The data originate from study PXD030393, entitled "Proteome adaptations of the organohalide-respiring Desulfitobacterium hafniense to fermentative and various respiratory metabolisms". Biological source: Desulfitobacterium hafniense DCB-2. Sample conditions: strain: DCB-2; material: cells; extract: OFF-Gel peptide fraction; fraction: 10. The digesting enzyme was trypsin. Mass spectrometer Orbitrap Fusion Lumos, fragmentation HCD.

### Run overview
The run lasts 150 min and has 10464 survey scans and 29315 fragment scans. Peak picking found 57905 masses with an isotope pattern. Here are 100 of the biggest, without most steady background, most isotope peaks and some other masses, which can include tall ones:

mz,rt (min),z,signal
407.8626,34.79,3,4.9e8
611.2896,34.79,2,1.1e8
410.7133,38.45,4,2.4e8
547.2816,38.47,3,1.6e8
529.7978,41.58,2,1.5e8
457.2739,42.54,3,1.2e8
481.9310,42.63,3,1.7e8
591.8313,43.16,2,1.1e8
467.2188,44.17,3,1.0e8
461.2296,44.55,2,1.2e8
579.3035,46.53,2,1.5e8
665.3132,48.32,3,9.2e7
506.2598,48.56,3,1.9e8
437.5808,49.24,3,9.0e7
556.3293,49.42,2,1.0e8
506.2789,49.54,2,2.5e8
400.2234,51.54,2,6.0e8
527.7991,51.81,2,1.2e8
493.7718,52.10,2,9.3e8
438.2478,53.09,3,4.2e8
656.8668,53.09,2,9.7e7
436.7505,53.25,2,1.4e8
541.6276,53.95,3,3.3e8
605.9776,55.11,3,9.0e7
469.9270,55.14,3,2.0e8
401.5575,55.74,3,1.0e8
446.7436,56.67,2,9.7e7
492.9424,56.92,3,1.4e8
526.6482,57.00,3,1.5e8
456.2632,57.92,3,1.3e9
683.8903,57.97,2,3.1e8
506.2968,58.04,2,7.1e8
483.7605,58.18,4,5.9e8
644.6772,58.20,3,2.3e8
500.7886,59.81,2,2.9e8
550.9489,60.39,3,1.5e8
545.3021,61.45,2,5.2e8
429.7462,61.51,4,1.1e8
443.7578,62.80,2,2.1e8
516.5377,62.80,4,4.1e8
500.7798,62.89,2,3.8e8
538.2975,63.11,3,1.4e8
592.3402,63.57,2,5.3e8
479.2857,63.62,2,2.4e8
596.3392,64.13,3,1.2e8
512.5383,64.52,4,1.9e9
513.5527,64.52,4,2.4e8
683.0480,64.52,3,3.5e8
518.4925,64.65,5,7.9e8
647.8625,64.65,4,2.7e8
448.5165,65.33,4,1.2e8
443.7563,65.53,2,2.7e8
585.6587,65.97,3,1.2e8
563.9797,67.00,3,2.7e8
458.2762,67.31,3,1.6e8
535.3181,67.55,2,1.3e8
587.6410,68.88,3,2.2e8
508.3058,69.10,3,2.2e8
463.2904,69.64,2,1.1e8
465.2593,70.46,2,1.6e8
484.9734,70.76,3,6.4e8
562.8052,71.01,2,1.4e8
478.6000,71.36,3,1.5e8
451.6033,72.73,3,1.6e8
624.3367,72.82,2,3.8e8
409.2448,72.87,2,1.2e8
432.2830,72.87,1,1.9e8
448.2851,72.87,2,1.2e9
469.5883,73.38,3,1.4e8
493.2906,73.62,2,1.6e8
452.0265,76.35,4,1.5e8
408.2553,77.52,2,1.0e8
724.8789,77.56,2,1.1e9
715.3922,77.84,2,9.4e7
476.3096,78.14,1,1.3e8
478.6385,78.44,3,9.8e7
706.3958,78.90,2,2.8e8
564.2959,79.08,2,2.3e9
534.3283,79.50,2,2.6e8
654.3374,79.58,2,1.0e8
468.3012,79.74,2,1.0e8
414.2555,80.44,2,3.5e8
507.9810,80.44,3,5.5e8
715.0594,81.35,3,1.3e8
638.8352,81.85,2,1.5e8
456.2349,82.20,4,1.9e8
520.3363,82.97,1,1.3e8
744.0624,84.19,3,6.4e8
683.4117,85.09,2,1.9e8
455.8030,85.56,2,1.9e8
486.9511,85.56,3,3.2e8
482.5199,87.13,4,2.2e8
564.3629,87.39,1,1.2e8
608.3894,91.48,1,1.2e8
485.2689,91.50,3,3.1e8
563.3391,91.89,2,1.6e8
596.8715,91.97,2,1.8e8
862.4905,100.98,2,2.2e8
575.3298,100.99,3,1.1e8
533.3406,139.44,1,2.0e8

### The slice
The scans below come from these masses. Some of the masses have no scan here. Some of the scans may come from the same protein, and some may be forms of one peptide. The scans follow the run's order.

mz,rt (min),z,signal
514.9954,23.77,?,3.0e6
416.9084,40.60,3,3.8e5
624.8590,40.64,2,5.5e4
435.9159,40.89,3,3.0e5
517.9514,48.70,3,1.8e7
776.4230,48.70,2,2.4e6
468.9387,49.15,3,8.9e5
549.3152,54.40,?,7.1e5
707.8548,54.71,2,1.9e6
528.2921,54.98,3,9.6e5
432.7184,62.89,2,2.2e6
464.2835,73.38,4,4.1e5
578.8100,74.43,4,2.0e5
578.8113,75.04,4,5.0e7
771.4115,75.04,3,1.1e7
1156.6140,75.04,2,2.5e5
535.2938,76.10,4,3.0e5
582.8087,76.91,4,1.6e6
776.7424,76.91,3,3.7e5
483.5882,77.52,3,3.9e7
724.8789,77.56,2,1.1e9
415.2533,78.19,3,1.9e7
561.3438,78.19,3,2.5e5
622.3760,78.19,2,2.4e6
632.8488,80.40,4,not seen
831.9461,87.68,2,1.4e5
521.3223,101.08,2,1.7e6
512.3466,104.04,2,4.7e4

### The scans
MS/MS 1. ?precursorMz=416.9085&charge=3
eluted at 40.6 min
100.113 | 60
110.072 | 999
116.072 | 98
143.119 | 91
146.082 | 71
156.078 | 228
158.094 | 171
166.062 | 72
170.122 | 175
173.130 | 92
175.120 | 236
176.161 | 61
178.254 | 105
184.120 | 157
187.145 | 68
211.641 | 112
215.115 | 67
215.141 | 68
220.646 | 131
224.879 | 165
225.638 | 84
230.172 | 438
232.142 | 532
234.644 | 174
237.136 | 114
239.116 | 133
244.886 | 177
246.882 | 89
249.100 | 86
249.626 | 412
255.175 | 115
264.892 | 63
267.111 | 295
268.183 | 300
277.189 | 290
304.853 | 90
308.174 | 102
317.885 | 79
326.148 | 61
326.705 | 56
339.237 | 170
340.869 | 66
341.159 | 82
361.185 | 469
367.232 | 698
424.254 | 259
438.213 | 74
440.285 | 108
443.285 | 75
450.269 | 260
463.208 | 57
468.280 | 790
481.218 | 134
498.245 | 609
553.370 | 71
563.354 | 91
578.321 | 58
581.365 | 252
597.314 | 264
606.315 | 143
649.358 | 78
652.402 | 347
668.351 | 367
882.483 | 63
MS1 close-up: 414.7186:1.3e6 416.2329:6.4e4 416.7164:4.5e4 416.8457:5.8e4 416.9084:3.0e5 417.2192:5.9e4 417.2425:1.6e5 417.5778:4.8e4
Ranking: {"(+229.16)-HTIAVHEGR": "high, 99%"}
Protein: Small ribosomal subunit protein uS19 (rpsS, B8G1X0)
Peak assignments:
y1 +R	175.120
y2 +G	232.142
y3 +E	361.185
y4 +H	498.245
y4^2	249.626
y5 +V	597.314
y6 +A	668.351
y8 +TI	882.483
b1 +(+229.16)-H	367.232
b1^2	184.120
b2 +T	468.280
b2^2	234.644
b3 +I	581.365
b4 +A	652.402
b4^2	326.705
y1-17	158.094
y2-17	215.115
y4-17	481.218
b2-18	450.269
b2-18^2	225.638
b3-18	563.354
a1	339.237
a2	440.285
a3	553.370
int(TI-28)	187.145
int(TI)	215.141
int(VH)	237.136
int(HE-28)	239.116
int(HE-18)	249.100
int(HE)	267.111
int(AVH)	308.174
H immonium	110.072
intact tag	230.172

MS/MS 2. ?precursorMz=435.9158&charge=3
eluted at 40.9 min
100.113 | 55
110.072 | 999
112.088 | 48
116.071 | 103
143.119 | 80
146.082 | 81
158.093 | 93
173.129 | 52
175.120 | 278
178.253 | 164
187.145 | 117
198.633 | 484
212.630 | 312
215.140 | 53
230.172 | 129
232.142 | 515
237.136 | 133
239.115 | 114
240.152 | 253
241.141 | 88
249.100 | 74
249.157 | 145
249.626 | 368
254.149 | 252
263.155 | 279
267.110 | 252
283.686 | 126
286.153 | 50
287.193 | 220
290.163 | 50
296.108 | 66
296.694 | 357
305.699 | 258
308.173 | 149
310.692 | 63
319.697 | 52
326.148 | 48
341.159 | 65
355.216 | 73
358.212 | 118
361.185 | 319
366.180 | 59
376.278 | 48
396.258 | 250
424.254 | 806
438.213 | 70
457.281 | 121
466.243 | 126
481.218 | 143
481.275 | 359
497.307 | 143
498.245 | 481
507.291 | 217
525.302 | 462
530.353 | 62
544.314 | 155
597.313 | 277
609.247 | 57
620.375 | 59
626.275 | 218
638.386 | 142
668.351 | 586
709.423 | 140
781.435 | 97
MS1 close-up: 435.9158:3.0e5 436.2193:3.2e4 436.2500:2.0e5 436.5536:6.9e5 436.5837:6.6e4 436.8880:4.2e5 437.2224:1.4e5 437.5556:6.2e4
Relative to scan 1, this peptide measures about 57.02 Da heavier. The peaks in common include that scan's y1, y2, y3, y4, y4^2, y5 and y6. Moved by the same mass, divided by the ion's charge: that scan's b1 to 424.254 (b2 here), b1^2 to 212.630 (b2^2 here), b2 to 525.302 (b3 here), b2^2 to 263.155 (b3^2 here), b3 to 638.386 (b4 here).
Ranking: {"(+229.16)-GHTIAVHEGR": "high, 99%"}
Protein: Small ribosomal subunit protein uS19 (rpsS, B8G1X0)
Peak assignments:
y1 +R	175.120
y2 +G	232.142
y3 +E	361.185
y4 +H	498.245
y4^2	249.626
y5 +V	597.313
y6 +A	668.351
y7 +I	781.435
b1 +(+229.16)-G	287.193
b2 +H	424.254
b2^2	212.630
b3 +T	525.302
b3^2	263.155
b4 +I	638.386
b4^2	319.697
b5 +A	709.423
b5^2	355.216
y1-17	158.093
y4-17	481.218
b3-18	507.291
b3-18^2	254.149
b4-18	620.375
b4-18^2	310.692
a2	396.258
a3	497.307
int(TI-28)	187.145
int(TI)	215.140
int(VH)	237.136
int(HT)	239.115
int(HE-18)	249.100
int(HE)	267.110
int(AVH)	308.173
int(VHE)	366.180
H immonium	110.072
R-17 immonium	112.088
intact tag	230.172

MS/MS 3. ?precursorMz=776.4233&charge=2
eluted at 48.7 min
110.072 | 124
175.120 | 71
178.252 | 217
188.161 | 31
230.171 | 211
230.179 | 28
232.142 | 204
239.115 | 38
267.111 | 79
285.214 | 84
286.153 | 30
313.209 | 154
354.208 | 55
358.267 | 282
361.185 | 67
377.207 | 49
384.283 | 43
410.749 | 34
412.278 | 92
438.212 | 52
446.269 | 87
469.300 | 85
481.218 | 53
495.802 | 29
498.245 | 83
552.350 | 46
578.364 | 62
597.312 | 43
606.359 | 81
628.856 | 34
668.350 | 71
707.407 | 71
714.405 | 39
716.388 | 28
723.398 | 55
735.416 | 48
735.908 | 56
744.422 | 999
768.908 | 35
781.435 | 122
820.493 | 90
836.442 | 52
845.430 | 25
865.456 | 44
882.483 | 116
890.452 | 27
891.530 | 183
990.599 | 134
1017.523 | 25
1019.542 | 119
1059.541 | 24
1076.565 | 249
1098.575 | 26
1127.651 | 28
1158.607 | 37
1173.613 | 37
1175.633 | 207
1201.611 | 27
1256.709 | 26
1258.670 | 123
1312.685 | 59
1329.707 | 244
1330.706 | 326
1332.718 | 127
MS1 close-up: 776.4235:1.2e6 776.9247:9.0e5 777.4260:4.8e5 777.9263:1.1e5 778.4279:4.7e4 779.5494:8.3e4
Relative to scan 2, the neutral mass is about 246.11 Da heavier. Shared peaks include that scan's y1, y2, y3, y4, y5, y6 and y7.
Ranking: {"(+229.16)-M(+15.99)VGHTIAVHEGR": "high, 99%"}
Protein: Small ribosomal subunit protein uS19 (rpsS, B8G1X0)
Peak assignments:
y1 +R	175.120
y2 +G	232.142
y3 +E	361.185
y4 +H	498.245
y5 +V	597.312
y6 +A	668.350
y7 +I	781.435
y8 +T	882.483
y9 +H	1019.542
y10 +G	1076.565
y11 +V	1175.633
b1 +(+229.16)-M(+15.99)	377.207
y4-17	481.218
y8-17	865.456
y10-17	1059.541
y11-17	1158.607
b2-64	412.278
b3-64	469.300
b4-64	606.359
b5-64	707.407
b6-64	820.493
b7-64	891.530
b8-64	990.599
b9-64	1127.651
precursor-64^2	744.422
H immonium	110.072
intact tag	230.171

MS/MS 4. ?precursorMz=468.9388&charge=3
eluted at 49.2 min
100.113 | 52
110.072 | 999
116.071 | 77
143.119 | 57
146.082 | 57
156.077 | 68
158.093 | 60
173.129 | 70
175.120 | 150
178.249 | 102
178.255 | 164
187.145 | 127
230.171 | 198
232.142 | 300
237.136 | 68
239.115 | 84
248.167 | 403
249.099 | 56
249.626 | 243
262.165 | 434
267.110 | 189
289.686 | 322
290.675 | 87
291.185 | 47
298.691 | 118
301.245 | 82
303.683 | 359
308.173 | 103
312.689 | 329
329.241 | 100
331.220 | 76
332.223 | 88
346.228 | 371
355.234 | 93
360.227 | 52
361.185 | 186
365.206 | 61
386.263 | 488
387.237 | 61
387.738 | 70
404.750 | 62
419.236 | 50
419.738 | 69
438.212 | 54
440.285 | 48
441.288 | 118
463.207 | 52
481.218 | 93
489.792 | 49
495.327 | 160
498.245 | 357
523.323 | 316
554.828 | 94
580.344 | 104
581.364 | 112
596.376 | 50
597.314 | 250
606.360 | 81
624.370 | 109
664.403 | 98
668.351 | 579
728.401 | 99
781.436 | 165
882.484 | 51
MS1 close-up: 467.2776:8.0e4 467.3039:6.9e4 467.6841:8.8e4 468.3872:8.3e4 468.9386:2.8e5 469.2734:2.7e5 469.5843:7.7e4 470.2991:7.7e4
Against scan 2, the neutral mass is about 99.07 Da heavier. Recurring here: scan 2's y1, y2, y3, y4, y4^2, y5, y6 and y7. Moved by the same mass, divided by the ion's charge: that scan's b1 to 386.263 (b2 here), b2 to 523.323 (b3 here), b2^2 to 262.165 (b3^2 here), b3 to 624.370 (b4 here), b3^2 to 312.689 (b4^2 here).
Ranking: {"(+229.16)-VGHTIAVHEGR": "high, 99%"}
Protein: Small ribosomal subunit protein uS19 (rpsS, B8G1X0)
Peak assignments:
y1 +R	175.120
y2 +G	232.142
y3 +E	361.185
y4 +H	498.245
y4^2	249.626
y5 +V	597.314
y6 +A	668.351
y7 +I	781.436
y8 +T	882.484
b1 +(+229.16)-V	329.241
b2 +G	386.263
b3 +H	523.323
b3^2	262.165
b4 +T	624.370
b4^2	312.689
b6^2 +IA	404.750
y1-17	158.093
y4-17	481.218
b4-18	606.360
b4-18^2	303.683
b5-18^2	360.227
a1	301.245
a3	495.327
a4	596.376
int(VH)	237.136
int(HT)	239.115
int(HE-18)	249.099
int(HE)	267.110
int(AVH)	308.173
H immonium	110.072
intact tag	230.171

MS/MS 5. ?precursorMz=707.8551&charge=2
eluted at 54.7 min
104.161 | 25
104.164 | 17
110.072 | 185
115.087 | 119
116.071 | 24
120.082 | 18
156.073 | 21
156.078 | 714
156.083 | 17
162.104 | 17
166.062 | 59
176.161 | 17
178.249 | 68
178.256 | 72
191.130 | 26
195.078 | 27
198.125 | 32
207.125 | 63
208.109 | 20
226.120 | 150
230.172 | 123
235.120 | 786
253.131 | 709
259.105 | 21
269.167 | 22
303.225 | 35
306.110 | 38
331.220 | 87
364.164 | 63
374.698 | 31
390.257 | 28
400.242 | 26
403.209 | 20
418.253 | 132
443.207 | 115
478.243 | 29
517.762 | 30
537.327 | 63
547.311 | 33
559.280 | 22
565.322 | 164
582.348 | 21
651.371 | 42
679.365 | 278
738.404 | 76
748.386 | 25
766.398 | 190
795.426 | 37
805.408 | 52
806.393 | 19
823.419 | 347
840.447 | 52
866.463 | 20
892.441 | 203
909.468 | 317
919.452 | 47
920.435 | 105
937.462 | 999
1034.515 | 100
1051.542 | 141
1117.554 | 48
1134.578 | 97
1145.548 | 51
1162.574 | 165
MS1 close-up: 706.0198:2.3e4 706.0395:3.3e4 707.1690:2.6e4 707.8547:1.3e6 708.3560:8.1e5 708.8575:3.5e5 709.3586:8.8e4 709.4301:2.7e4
Ranking: {"(+229.16)-TSFNSGNPQPH": "high, 99%"}
Protein: Oligoendopeptidase, M3 family (Dhaf_2943, B8FYP3)
Peak assignments:
y1 +H	156.078
y2 +P	253.131
y4 +PQ	478.243
b1 +(+229.16)-T	331.220
b2 +S	418.253
b3 +F	565.322
b4 +N	679.365
b5 +S	766.398
b6 +G	823.419
b7 +N	937.462
b8 +P	1034.515
b9 +Q	1162.574
y2-18	235.120
y3-17	364.164
b2-18	400.242
b3-18	547.311
b5-18	748.386
b6-18	805.408
b6-17	806.393
b7-18	919.452
b7-17	920.435
b9-17	1145.548
a1	303.225
a2	390.257
a3	537.327
a4	651.371
a5	738.404
a6	795.426
a7	909.468
a9	1134.578
int(PQ-28)	198.125
int(PQ)	226.120
int(NSG)	259.105
H immonium	110.072
F immonium	120.082
intact tag	230.172

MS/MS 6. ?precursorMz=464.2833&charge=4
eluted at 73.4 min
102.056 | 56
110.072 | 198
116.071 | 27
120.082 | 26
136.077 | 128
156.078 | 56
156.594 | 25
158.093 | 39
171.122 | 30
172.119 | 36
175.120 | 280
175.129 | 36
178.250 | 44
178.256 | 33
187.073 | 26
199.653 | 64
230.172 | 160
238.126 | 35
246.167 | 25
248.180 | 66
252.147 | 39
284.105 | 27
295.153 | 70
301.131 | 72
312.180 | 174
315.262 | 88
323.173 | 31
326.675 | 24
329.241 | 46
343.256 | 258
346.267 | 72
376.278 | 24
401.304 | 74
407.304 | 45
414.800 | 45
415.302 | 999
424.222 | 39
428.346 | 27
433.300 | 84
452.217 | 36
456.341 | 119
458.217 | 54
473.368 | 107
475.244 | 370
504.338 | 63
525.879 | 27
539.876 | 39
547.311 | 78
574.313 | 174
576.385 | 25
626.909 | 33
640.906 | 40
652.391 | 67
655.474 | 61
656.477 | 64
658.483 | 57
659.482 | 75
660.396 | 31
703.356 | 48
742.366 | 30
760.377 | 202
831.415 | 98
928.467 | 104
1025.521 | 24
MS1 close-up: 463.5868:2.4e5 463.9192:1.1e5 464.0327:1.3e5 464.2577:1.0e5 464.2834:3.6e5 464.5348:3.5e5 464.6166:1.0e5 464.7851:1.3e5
Ranking: {"(+229.16)-IIK(+229.16)P(+15.99)PAGEVYHR": "medium, 70%"}
Protein: NADH-quinone oxidoreductase subunit D (nuoD, Q24UB8), if the peptide is right
Peak assignments:
y1 +R	175.120
y2 +H	312.180
y2^2	156.594
y3 +Y	475.244
y3^2	238.126
y4 +V	574.313
y5 +E	703.356
y6 +G	760.377
y7 +A	831.415
y8 +P	928.467
b1 +(+229.16)-I	343.256
b2 +I	456.341
b3^2 +K(+229.16)	407.304
b7^2	576.385
b8^2 +E	640.906
y1-17	158.093
y2-17	295.153
y3-17	458.217
y6-18	742.366
a1	315.262
a2	428.346
int(GE)	187.073
int(YH)	301.131
E immonium	102.056
H immonium	110.072
Y immonium	136.077
intact tag	230.172

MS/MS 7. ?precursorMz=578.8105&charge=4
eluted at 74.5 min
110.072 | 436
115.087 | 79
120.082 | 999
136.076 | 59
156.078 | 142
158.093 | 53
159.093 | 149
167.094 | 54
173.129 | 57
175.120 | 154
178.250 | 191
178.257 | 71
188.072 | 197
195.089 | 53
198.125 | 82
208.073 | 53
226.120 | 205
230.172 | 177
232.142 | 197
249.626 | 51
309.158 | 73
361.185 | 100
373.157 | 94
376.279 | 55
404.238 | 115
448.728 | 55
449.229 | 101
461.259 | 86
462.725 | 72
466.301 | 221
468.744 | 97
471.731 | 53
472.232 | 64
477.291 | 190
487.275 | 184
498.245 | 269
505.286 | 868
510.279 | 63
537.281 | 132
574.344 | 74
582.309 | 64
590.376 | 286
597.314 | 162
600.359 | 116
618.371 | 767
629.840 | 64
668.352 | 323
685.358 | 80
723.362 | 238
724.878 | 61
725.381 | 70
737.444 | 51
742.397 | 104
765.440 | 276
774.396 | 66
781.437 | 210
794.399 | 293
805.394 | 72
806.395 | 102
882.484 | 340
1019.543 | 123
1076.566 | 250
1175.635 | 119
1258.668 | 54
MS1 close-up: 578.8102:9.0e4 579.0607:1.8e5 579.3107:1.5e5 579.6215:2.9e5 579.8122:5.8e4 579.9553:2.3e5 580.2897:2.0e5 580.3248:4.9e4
Compared with scan 3, this peptide measures about 760.38 Da heavier. The peaks in common include scan 3's y4, y5, y6, y7, y8, y9, y10 and y11.
Ranking: {"(+229.16)-SSTIFPQM(+15.99)VGHTIAVHEGR": "high, 99%"}
Protein: Small ribosomal subunit protein uS19 (rpsS, B8G1X0)
Peak assignments:
y1 +R	175.120
y2 +G	232.142
y3 +E	361.185
y4 +H	498.245
y4^2	249.626
y5 +V	597.314
y6 +A	668.352
y7 +I	781.437
y8 +T	882.484
y9 +H	1019.543
y9^2	510.279
y10 +G	1076.566
y11 +V	1175.635
y14^2 +PQM(+15.99)	774.396
b2 +(+229.16)-SS	404.238
b3 +T	505.286
b4 +I	618.371
b5 +F	765.440
y1-17	158.093
y12-64	1258.668
y14-64^2	742.397
b3-18	487.275
b4-18	600.359
a3	477.291
a4	590.376
a5	737.444
int(GH-28)	167.094
int(GH)	195.089
int(PQ-28)	198.125
int(PQ)	226.120
int(PQM(+15.99))	373.157
H immonium	110.072
F immonium	120.082
intact tag	230.172

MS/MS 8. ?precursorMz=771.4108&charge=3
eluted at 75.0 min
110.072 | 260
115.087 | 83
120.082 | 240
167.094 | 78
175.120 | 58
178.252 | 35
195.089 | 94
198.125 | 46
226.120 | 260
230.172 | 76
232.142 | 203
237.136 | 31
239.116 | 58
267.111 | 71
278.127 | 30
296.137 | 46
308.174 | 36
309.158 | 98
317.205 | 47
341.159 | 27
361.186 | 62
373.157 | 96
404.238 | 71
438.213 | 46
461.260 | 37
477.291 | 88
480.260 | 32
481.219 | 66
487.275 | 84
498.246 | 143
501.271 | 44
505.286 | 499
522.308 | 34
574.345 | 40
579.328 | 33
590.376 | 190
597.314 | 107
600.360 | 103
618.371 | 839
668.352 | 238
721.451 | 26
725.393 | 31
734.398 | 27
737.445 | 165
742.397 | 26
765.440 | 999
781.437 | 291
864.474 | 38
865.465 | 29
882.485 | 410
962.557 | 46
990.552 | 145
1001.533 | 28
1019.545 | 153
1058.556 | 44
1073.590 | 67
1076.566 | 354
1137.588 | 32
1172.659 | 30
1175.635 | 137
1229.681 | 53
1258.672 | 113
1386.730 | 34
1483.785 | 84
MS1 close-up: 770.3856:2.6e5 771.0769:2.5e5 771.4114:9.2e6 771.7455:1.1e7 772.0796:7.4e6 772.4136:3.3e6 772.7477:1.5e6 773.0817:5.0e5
Same neutral mass as scan 7, at another charge. The peaks in common include scan 7's y4, y5, y6, y7, y8, y9, y10 and y11.
Ranking: {"(+229.16)-SSTIFPQM(+15.99)VGHTIAVHEGR": "high, 99%"}
Protein: Small ribosomal subunit protein uS19 (rpsS, B8G1X0)
Peak assignments:
y1 +R	175.120
y2 +G	232.142
y3 +E	361.186
y4 +H	498.246
y5 +V	597.314
y6 +A	668.352
y7 +I	781.437
y8 +T	882.485
y9 +H	1019.545
y10 +G	1076.566
y11 +V	1175.635
b1 +(+229.16)-S	317.205
b2 +S	404.238
b3 +T	505.286
b4 +I	618.371
b5 +F	765.440
b7 +PQ	990.552
b8 +M(+15.99)	1137.588
y4-17	481.219
y8-18	864.474
y8-17	865.465
y9-18	1001.533
y9-18^2	501.271
y10-18	1058.556
y12-64	1258.672
y13-64	1386.730
y14-64	1483.785
b3-18	487.275
b4-18	600.360
b8-64	1073.590
b9-64	1172.659
b10-64	1229.681
a3	477.291
a4	590.376
a5	737.445
a7	962.557
int(GH-28)	167.094
int(GH)	195.089
int(PQ-28)	198.125
int(PQ)	226.120
int(VH)	237.136
int(HT)	239.116
int(HE)	267.111
int(GHT-18)	278.127
int(GHT)	296.137
int(AVH)	308.174
int(PQM(+15.99))	373.157
H immonium	110.072
F immonium	120.082
intact tag	230.172

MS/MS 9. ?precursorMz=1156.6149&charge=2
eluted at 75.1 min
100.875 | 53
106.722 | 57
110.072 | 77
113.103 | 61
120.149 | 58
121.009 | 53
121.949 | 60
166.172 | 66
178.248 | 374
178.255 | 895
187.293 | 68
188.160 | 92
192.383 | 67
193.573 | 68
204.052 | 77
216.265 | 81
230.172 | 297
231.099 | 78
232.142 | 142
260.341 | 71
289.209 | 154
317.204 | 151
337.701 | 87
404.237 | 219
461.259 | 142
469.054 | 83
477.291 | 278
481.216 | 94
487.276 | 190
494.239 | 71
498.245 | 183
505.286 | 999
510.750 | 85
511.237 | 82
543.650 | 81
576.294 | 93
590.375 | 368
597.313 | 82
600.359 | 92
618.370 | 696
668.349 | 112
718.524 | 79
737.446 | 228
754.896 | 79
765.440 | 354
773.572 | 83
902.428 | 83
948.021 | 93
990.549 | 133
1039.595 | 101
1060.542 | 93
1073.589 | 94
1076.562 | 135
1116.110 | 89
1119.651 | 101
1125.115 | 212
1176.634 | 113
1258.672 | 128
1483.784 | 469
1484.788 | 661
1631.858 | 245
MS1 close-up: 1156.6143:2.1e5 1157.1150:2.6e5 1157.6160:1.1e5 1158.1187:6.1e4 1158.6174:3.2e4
The same neutral mass as scan 7, at another charge. The peaks in common include scan 7's b3, b4, b5, y2, y4, y5, y6 and y10.
Ranking: {"(+229.16)-SSTIFPQM(+15.99)VGHTIAVHEGR": "high, 99%"}
Protein: Small ribosomal subunit protein uS19 (rpsS, B8G1X0)
Peak assignments:
y2 +GR	232.142
y4 +HE	498.245
y5 +V	597.313
y6 +A	668.349
y10	1076.562
b1 +(+229.16)-S	317.204
b2 +S	404.237
b3 +T	505.286
b4 +I	618.370
b5 +F	765.440
b7 +PQ	990.549
y4-17	481.216
y12-64	1258.672
y14-64	1483.784
b3-18	487.276
b4-18	600.359
b8-64	1073.589
b18-18^2	1060.542
a1	289.209
a3	477.291
a4	590.375
a5	737.446
H immonium	110.072
intact tag	230.172
y14-64 M+1	1484.788

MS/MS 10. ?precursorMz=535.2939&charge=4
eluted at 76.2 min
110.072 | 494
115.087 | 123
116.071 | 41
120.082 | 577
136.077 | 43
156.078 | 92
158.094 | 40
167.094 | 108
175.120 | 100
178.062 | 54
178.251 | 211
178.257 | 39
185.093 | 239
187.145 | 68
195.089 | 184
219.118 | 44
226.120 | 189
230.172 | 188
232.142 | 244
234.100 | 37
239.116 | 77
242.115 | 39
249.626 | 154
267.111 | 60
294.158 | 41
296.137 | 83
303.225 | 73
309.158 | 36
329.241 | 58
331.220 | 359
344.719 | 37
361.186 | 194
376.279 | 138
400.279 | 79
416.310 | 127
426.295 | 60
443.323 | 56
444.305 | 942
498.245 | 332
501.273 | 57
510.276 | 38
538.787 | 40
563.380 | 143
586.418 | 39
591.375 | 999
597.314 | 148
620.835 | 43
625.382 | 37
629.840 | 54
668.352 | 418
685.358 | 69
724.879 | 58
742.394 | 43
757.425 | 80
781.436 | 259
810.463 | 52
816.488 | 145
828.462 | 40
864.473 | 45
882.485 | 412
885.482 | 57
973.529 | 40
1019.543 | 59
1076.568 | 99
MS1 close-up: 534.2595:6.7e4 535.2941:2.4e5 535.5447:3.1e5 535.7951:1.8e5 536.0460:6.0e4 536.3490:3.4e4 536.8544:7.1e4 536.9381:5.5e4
Against scan 8, this peptide measures about 174.06 Da lighter. Recurring here: that scan's y3, y4, y5, y6, y7, y8, y9 and y10. Moved by the same mass: that scan's b3 to 331.220 (b1 here), b4 to 444.305 (b2 here), b5 to 591.375 (b3 here), b7 to 816.488 (b5 here).
Ranking: {"(+229.16)-TIFPQM(+15.99)VGHTIAVHEGR": "high, 99%"}
Protein: Small ribosomal subunit protein uS19 (rpsS, B8G1X0)
Peak assignments:
y1 +R	175.120
y2 +G	232.142
y3 +E	361.186
y4 +H	498.245
y4^2	249.626
y5 +V	597.314
y6 +A	668.352
y7 +I	781.436
y8 +T	882.485
y9 +H	1019.543
y9^2	510.276
y10 +G	1076.568
y10^2	538.787
b1 +(+229.16)-T	331.220
b2 +I	444.305
b3 +F	591.375
b5 +PQ	816.488
y1-17	158.094
y8-18	864.473
y9-18^2	501.273
b2-18	426.295
a1	303.225
a2	416.310
a3	563.380
int(GH-28)	167.094
int(GH)	195.089
int(PQ)	226.120
int(HT)	239.116
int(HE)	267.111
int(VGH)	294.158
int(GHT)	296.137
H immonium	110.072
F immonium	120.082
intact tag	230.172

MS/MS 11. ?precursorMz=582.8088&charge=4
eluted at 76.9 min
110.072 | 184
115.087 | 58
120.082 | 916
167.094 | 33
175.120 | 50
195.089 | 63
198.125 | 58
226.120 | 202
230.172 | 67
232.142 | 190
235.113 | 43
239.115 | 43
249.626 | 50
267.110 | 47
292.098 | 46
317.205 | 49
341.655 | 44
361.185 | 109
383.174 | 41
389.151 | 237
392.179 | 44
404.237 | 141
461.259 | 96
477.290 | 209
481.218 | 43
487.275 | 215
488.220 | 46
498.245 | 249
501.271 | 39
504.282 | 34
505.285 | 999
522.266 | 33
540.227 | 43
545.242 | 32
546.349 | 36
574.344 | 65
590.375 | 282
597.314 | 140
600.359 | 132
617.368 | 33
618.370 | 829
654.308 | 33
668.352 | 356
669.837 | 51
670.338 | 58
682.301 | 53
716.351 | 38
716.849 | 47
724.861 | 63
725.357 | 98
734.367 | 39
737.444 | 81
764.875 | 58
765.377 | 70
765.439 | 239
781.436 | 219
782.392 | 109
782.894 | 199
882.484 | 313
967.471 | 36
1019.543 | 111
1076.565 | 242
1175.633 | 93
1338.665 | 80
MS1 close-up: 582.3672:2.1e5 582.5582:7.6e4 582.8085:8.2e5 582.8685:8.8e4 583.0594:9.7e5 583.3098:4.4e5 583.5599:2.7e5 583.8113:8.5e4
Against scan 9, this peptide measures about 15.99 Da heavier. Recurring here: that scan's b3, b4, b5, y2, y4, y5, y6 and y10.
Ranking: {"(+229.16)-SSTIFPQM(+31.99)VGHTIAVHEGR": "fairly high, 90%"}
Protein: Small ribosomal subunit protein uS19 (rpsS, B8G1X0)
Peak assignments:
y1 +R	175.120
y2 +G	232.142
y3 +E	361.185
y4 +H	498.245
y4^2	249.626
y5 +V	597.314
y6 +A	668.352
y7 +I	781.436
y8 +T	882.484
y9 +H	1019.543
y10 +G	1076.565
y11 +V	1175.633
y12 +M(+31.99)	1338.665
y12^2	669.837
y14^2 +PQ	782.392
b1 +(+229.16)-S	317.205
b2 +S	404.237
b3 +T	505.285
b4 +I	618.370
b5 +F	765.439
y4-17	481.218
y9-18^2	501.271
y13-18^2	724.861
y13-17^2	725.357
b3-18	487.275
b4-18	600.359
a3	477.290
a4	590.375
a5	737.444
int(GH-28)	167.094
int(GH)	195.089
int(PQ-28)	198.125
int(PQ)	226.120
int(HT)	239.115
int(HE)	267.110
int(QM(+31.99))	292.098
int(PQM(+31.99))	389.151
int(PQM(+31.99)V)	488.220
int(PQM(+31.99)VG)	545.242
int(PQM(+31.99)VGH)	682.301
H immonium	110.072
F immonium	120.082
intact tag	230.172
y12^2 M+1	670.338
y14^2 M+1	782.894

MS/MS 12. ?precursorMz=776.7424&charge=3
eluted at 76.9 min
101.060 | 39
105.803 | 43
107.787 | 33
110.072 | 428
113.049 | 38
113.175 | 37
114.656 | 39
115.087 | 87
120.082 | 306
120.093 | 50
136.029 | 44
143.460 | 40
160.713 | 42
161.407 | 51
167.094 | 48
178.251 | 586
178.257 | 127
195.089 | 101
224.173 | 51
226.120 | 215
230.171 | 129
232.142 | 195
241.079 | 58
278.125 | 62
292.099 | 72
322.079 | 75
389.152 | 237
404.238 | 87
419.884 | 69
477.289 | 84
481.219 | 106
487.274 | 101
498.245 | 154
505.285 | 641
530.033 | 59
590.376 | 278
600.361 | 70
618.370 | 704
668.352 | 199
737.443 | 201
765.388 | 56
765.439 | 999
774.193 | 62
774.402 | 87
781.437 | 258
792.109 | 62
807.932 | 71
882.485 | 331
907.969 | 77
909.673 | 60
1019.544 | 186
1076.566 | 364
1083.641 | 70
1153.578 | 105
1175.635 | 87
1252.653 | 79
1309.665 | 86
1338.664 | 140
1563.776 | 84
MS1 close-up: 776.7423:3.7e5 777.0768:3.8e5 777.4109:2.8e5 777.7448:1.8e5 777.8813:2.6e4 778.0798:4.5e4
The same neutral mass as scan 11, in a different charge state and at about the same time. Shared peaks include that scan's y4, y6, y7, y8, y9, y10, y11 and y12.
Ranking: {"(+229.16)-SSTIFPQM(+31.99)VGHTIAVHEGR": "fairly high, 90%"}
Protein: Small ribosomal subunit protein uS19 (rpsS, B8G1X0)
Peak assignments:
y2 +GR	232.142
y4 +HE	498.245
y6 +AV	668.352
y7 +I	781.437
y8 +T	882.485
y9 +H	1019.544
y10 +G	1076.566
y11 +V	1175.635
y12 +M(+31.99)	1338.664
y14 +PQ	1563.776
b2 +(+229.16)-SS	404.238
b3 +T	505.285
b4 +I	618.370
b5 +F	765.439
b8 +PQM(+31.99)	1153.578
b9 +V	1252.653
b10 +G	1309.665
b12^2 +HT	774.402
y4-17	481.219
b3-18	487.274
b4-18	600.361
b12-18^2	765.388
a3	477.289
a4	590.376
a5	737.443
int(GH-28)	167.094
int(GH)	195.089
int(PQ)	226.120
int(QM(+31.99))	292.099
int(PQM(+31.99))	389.152
H immonium	110.072
F immonium	120.082
intact tag	230.171

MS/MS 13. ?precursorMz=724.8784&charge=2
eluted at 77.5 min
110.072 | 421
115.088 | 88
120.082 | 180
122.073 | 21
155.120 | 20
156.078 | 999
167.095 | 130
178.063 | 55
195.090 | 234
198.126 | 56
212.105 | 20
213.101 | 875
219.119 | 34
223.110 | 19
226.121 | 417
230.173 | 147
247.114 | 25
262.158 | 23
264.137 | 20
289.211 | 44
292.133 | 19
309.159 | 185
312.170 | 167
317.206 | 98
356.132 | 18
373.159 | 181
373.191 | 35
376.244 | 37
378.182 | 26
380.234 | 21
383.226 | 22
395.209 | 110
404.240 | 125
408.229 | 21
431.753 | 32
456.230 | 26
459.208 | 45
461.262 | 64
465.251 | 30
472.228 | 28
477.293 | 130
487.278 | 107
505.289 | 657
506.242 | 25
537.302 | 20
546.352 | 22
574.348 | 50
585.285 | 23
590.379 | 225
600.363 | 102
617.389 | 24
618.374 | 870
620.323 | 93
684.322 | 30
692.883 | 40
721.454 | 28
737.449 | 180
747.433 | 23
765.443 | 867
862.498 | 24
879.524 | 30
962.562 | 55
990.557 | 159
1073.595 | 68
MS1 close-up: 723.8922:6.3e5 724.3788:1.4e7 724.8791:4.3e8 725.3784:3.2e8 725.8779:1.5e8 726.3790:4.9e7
Against scan 8, this peptide measures about 863.47 Da lighter. The peaks in common include scan 8's b1, b2, b3, b4, b5 and b7. Moved by the same mass: scan 8's y9 to 156.078 (y1 here), y10 to 213.101 (y2 here), y11 to 312.170 (y3 here).
Ranking: {"(+229.16)-SSTIFPQM(+15.99)VGH": "high, 99%"}
Protein: Small ribosomal subunit protein uS19 (rpsS, B8G1X0)
Peak assignments:
y1 +H	156.078
y2 +G	213.101
y3 +V	312.170
y4 +M(+15.99)	459.208
y6 +PQ	684.322
b1 +(+229.16)-S	317.206
b2 +S	404.240
b3 +T	505.289
b4 +I	618.374
b5 +F	765.443
b6 +P	862.498
b7 +Q	990.557
y2-18	195.090
y4-64	395.209
y6-64	620.323
b3-18	487.278
b4-18	600.363
b5-18	747.433
b8-64	1073.595
a1	289.211
a2	376.244
a3	477.293
a4	590.379
a5	737.449
a7	962.562
precursor-64^2	692.883
int(PQ-28)	198.126
int(M(+15.99)V-28)	219.119
int(PQ)	226.121
int(M(+15.99)V)	247.114
int(PQM(+15.99))	373.159
int(FPQ)	373.191
int(PQM(+15.99)V)	472.228
H immonium	110.072
F immonium	120.082
intact tag	230.173

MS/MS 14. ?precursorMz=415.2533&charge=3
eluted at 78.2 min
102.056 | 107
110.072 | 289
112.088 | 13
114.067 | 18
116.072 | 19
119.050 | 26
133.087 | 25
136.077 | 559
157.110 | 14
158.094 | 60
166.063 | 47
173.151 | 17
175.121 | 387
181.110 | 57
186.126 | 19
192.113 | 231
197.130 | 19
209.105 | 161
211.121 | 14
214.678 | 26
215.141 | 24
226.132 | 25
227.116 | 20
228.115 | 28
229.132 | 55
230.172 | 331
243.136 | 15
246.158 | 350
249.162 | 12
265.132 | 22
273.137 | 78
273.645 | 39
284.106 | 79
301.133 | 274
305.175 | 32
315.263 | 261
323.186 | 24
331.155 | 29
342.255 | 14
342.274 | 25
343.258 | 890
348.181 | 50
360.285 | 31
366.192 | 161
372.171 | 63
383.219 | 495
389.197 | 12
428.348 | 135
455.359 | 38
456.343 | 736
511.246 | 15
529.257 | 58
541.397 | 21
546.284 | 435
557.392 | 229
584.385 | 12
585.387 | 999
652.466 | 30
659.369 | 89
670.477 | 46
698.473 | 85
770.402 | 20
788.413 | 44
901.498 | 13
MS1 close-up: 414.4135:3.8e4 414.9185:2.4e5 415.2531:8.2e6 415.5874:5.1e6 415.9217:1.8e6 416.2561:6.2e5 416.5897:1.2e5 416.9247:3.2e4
Ranking: {"(+229.16)-LIEIYHAR": "high, 99%"}
Protein: Uncharacterized protein (Dhaf_3031, B8FZZ3)
Peak assignments:
y1 +R	175.121
y2 +A	246.158
y3 +H	383.219
y3^2	192.113
y4 +Y	546.284
y4^2	273.645
y5 +I	659.369
y6 +E	788.413
y7 +I	901.498
b1 +(+229.16)-L	343.258
b2 +I	456.343
b3 +E	585.387
b4 +I	698.473
y1-18	157.110
y1-17	158.094
y2-17	229.132
y3-17	366.192
y4-17	529.257
y4-17^2	265.132
y6-18	770.402
a1	315.263
a2	428.348
a3	557.392
a4	670.477
int(HA-28)	181.110
int(HA)	209.105
int(IE-28)	215.141
int(IE)	243.136
int(YH-28)	273.137
int(YH)	301.133
int(YHA)	372.171
E immonium	102.056
H immonium	110.072
R-17 immonium	112.088
Y immonium	136.077
intact tag	230.172

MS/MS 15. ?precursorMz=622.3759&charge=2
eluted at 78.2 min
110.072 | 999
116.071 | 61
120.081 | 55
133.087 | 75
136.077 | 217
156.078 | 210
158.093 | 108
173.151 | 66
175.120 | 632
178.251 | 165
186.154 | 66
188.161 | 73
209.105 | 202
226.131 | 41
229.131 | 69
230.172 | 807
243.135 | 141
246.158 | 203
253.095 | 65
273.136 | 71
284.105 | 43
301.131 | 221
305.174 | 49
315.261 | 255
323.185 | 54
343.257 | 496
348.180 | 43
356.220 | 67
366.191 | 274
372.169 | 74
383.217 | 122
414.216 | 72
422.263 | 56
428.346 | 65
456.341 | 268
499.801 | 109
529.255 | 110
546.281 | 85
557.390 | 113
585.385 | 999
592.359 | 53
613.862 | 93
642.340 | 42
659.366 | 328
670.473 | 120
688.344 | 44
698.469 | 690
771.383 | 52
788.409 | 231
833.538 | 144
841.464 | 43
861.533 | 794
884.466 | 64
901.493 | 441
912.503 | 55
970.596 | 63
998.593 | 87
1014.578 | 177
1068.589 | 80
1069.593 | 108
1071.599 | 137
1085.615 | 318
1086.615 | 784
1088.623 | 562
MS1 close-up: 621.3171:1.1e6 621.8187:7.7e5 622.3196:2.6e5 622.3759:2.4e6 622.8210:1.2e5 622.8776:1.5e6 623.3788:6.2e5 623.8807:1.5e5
The same neutral mass as scan 14, in a different charge state and at about the same time. The peaks in common include scan 14's b4, y1, y2, y3, y4, y5, y6 and y7.
Ranking: {"(+229.16)-LIEIYHAR": "high, 99%"}
Protein: Uncharacterized protein (Dhaf_3031, B8FZZ3)
Peak assignments:
y1 +R	175.120
y2 +A	246.158
y3 +H	383.217
y4 +Y	546.281
y5 +I	659.366
y6 +E	788.409
y7 +I	901.493
b1 +(+229.16)-L	343.257
b2 +I	456.341
b3 +E	585.385
b4 +I	698.469
b5 +Y	861.533
b6 +H	998.593
b6^2	499.801
y1-17	158.093
y2-17	229.131
y3-17	366.191
y4-17	529.255
y5-17	642.340
y6-17	771.383
y7-17	884.466
a1	315.261
a2	428.346
a3	557.390
a4	670.473
a5	833.538
a6	970.596
precursor-17^2	613.862
int(HA)	209.105
int(IE)	243.135
int(YH-28)	273.136
int(YH)	301.131
int(IEI)	356.220
int(YHA)	372.169
int(IYH)	414.216
H immonium	110.072
Y immonium	136.077
intact tag	230.172

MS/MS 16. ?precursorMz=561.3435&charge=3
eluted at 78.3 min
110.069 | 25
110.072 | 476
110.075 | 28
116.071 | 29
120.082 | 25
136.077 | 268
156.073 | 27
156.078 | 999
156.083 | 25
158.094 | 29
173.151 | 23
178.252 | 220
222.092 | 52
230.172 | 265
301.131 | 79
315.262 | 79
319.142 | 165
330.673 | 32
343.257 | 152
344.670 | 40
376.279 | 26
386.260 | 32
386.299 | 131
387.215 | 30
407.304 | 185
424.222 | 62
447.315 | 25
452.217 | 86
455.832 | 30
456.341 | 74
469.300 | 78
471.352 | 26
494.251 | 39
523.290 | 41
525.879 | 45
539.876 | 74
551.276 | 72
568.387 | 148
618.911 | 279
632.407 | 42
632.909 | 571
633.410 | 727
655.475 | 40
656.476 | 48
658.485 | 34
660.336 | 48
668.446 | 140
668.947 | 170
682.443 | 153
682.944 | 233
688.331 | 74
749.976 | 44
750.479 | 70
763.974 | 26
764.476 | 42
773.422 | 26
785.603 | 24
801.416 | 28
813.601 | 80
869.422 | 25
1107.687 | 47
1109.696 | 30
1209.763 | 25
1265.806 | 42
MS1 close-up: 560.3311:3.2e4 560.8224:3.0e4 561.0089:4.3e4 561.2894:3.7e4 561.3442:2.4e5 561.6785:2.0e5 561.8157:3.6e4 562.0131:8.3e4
Ranking: {"(+229.16)-IIK(+229.16)PPAGEVYH": "high, 99%"}
Protein: NADH-quinone oxidoreductase subunit D (nuoD, Q24UB8)
Peak assignments:
y1 +H	156.078
y2 +Y	319.142
y8	869.422
b1 +(+229.16)-I	343.257
b2 +I	456.341
b3 +K(+229.16)	813.601
b3^2	407.304
b4^2 +P	455.832
b6^2 +PA	539.876
b7^2 +G	568.387
b8^2 +E	632.909
b9^2 +V	682.443
b10^2 +Y	763.974
y2-18	301.131
b4-17^2	447.315
a1	315.262
a3	785.603
int(PPAGE)	452.217
int(IK(+229.16))	471.352
H immonium	110.072
Y immonium	136.077
intact tag	230.172
b8^2 M+1	633.410
b9^2 M+1	682.944
b10^2 M+1	764.476

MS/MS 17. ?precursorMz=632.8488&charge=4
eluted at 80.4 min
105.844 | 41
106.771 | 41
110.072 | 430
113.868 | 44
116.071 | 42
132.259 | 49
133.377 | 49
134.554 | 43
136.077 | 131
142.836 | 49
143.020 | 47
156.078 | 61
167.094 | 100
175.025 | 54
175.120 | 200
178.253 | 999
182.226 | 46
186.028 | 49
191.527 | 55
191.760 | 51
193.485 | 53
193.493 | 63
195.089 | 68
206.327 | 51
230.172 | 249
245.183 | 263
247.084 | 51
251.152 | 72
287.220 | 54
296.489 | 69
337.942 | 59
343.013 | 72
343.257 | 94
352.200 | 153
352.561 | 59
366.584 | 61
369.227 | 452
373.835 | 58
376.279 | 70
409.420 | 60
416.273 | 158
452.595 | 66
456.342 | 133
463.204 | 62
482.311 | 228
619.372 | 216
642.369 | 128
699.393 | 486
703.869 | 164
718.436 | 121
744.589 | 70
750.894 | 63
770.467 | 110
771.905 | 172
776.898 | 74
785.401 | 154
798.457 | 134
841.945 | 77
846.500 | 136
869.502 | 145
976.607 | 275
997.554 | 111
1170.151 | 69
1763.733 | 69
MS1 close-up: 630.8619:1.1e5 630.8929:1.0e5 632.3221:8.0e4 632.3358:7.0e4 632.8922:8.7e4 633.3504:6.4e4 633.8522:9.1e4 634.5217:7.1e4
Ranking: {"(+229.16)-VSPEGVAAGHTGNYIQVHLPPR": "high, 99%"}
Protein: Threonylcarbamoyladenosine tRNA methylthiotransferase MtaB (Dhaf_4295, B8FUN0)
Peak assignments:
y1 +R	175.120
y3 +PP	369.227
y4 +L	482.311
y5 +H	619.372
y6 +V	718.436
y7 +Q	846.500
b2 +(+229.16)-VS	416.273
b4 +PE	642.369
b5 +G	699.393
b6 +V	798.457
b7 +A	869.502
b9 +AG	997.554
b13^2	703.869
b14^2 +Y	785.401
b15^2 +I	841.945
y3-17	352.200
a6	770.467
int(GH-28)	167.094
int(GH)	195.089
int(HL)	251.152
H immonium	110.072
Y immonium	136.077
intact tag	230.172

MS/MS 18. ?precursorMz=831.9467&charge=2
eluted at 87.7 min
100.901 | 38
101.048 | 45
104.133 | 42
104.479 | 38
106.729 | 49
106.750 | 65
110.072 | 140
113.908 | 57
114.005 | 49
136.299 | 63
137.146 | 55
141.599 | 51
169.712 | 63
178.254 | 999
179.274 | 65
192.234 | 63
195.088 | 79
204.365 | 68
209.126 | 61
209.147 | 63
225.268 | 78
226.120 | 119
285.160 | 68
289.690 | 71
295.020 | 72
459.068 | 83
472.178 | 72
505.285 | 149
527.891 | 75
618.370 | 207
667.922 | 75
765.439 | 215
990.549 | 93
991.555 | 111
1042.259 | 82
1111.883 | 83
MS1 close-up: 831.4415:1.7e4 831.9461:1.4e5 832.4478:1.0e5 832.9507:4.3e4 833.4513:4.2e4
Against scan 13, this peptide measures about 214.14 Da heavier. The peaks in common include that scan's b3, b4, b5 and b7.
Ranking: {"(+229.16)-SSTIFPQM(+15.99)VGHTI": "low, 60%"}
Protein: Small ribosomal subunit protein uS19 (rpsS, B8G1X0), if the peptide is right
Peak assignments:
b3 +(+229.16)-SST	505.285
b4 +I	618.370
b5 +F	765.439
b7 +PQ	990.549
H immonium	110.072
b7 M+1	991.555

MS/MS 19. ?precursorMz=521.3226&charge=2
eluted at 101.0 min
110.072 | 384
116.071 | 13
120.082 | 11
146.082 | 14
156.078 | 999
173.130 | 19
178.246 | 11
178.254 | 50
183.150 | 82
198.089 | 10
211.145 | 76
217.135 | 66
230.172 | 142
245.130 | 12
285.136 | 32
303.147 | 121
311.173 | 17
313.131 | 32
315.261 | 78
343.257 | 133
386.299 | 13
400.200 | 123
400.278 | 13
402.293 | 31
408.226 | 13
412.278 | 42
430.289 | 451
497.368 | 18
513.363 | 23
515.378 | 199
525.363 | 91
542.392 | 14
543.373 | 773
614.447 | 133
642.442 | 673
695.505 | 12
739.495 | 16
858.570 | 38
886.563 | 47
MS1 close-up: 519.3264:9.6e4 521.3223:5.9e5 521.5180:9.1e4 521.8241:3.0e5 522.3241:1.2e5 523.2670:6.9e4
Ranking: {"(+229.16)-ISLVPFH": "high, 99%"}
Protein: NADH-quinone oxidoreductase subunit N (nuoN, B8FRJ7)
Peak assignments:
y1 +H	156.078
y2 +F	303.147
y3 +P	400.200
b1 +(+229.16)-I	343.257
b2 +S	430.289
b3 +L	543.373
b4 +V	642.442
b5 +P	739.495
b6 +F	886.563
y2-18	285.136
b2-18	412.278
b3-18	525.363
a1	315.261
a2	402.293
a3	515.378
a4	614.447
a6	858.570
int(PF-28)	217.135
int(PF)	245.130
H immonium	110.072
F immonium	120.082
intact tag	230.172

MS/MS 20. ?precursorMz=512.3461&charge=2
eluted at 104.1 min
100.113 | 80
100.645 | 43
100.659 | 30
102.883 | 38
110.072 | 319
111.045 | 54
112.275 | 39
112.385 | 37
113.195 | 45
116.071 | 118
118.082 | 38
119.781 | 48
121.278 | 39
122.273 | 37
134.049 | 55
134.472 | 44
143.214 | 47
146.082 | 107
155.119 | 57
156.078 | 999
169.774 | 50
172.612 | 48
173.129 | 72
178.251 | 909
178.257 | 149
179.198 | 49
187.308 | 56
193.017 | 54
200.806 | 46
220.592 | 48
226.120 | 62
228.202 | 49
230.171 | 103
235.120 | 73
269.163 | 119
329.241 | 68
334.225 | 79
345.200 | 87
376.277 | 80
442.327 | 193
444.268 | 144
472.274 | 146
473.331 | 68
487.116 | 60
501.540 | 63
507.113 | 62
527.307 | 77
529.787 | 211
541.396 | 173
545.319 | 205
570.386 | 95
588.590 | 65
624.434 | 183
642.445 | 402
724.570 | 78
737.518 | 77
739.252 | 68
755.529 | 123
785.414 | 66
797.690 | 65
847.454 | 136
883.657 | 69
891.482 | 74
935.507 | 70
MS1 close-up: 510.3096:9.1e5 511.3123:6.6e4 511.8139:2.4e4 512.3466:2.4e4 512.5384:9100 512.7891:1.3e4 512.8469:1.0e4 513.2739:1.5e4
Ranking: {"(+229.16)-VLVTLLH": "high, 98%"}
Protein: Acetyl-CoA acetyltransferase (Dhaf_2857, B8FXG1)
Peak assignments:
y1 +H	156.078
y2 +L	269.163
b1 +(+229.16)-V	329.241
b2 +L	442.327
b3 +V	541.396
b4 +T	642.445
b5 +L	755.529
b4-18	624.434
b5-18	737.518
H immonium	110.072
intact tag	230.171

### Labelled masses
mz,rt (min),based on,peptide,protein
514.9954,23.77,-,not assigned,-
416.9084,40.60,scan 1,(+229.16)-HTIAVHEGR,rpsS
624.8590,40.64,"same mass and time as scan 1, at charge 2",(+229.16)-HTIAVHEGR,rpsS
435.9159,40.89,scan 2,(+229.16)-GHTIAVHEGR,rpsS
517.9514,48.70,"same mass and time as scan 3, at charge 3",(+229.16)-M(+15.99)VGHTIAVHEGR,rpsS
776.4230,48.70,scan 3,(+229.16)-M(+15.99)VGHTIAVHEGR,rpsS
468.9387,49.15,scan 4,(+229.16)-VGHTIAVHEGR,rpsS
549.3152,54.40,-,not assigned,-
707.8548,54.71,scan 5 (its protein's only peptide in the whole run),(+229.16)-TSFNSGNPQPH,"Oligoendopeptidase, M3 family (B8FYP3) (rests on one peptide)"
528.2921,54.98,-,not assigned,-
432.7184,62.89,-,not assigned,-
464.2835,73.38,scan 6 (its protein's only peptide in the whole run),(+229.16)-IIK(+229.16)P(+15.99)PAGEVYHR (uncertain),"nuoD, if the peptide is right (rests on one peptide)"
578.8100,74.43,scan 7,(+229.16)-SSTIFPQM(+15.99)VGHTIAVHEGR,rpsS
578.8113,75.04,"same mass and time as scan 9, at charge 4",(+229.16)-SSTIFPQM(+15.99)VGHTIAVHEGR,rpsS
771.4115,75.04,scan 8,(+229.16)-SSTIFPQM(+15.99)VGHTIAVHEGR,rpsS
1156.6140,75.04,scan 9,(+229.16)-SSTIFPQM(+15.99)VGHTIAVHEGR,rpsS
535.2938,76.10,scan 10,(+229.16)-TIFPQM(+15.99)VGHTIAVHEGR,rpsS
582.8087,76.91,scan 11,(+229.16)-SSTIFPQM(+31.99)VGHTIAVHEGR,rpsS
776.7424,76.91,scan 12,(+229.16)-SSTIFPQM(+31.99)VGHTIAVHEGR,rpsS
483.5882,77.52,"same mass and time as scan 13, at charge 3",(+229.16)-SSTIFPQM(+15.99)VGH,rpsS
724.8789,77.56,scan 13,(+229.16)-SSTIFPQM(+15.99)VGH,rpsS
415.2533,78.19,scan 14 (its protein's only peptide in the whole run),(+229.16)-LIEIYHAR,Uncharacterized protein (B8FZZ3) (rests on one peptide)
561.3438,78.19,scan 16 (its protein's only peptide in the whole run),(+229.16)-IIK(+229.16)PPAGEVYH,nuoD (rests on one peptide)
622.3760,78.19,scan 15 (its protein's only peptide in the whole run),(+229.16)-LIEIYHAR,Uncharacterized protein (B8FZZ3) (rests on one peptide)
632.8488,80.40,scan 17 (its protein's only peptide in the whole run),(+229.16)-VSPEGVAAGHTGNYIQVHLPPR,Threonylcarbamoyladenosine tRNA methylthiotransferase MtaB (B8FUN0) (rests on one peptide)
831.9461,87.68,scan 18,(+229.16)-SSTIFPQM(+15.99)VGHTI (uncertain),"rpsS, if the peptide is right"
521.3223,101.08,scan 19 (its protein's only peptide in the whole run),(+229.16)-ISLVPFH,nuoN (rests on one peptide)
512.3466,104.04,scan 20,(+229.16)-VLVTLLH,Acetyl-CoA acetyltransferase (B8FXG1)

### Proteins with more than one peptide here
- Scans 1, 2, 3, 4, 7, 8, 9, 10, 11, 12 and 13: 7 peptides of Small ribosomal subunit protein uS19 (rpsS, B8G1X0). These scans cover residues 37-55 of its 93 residues. Scan 18 may belong here too.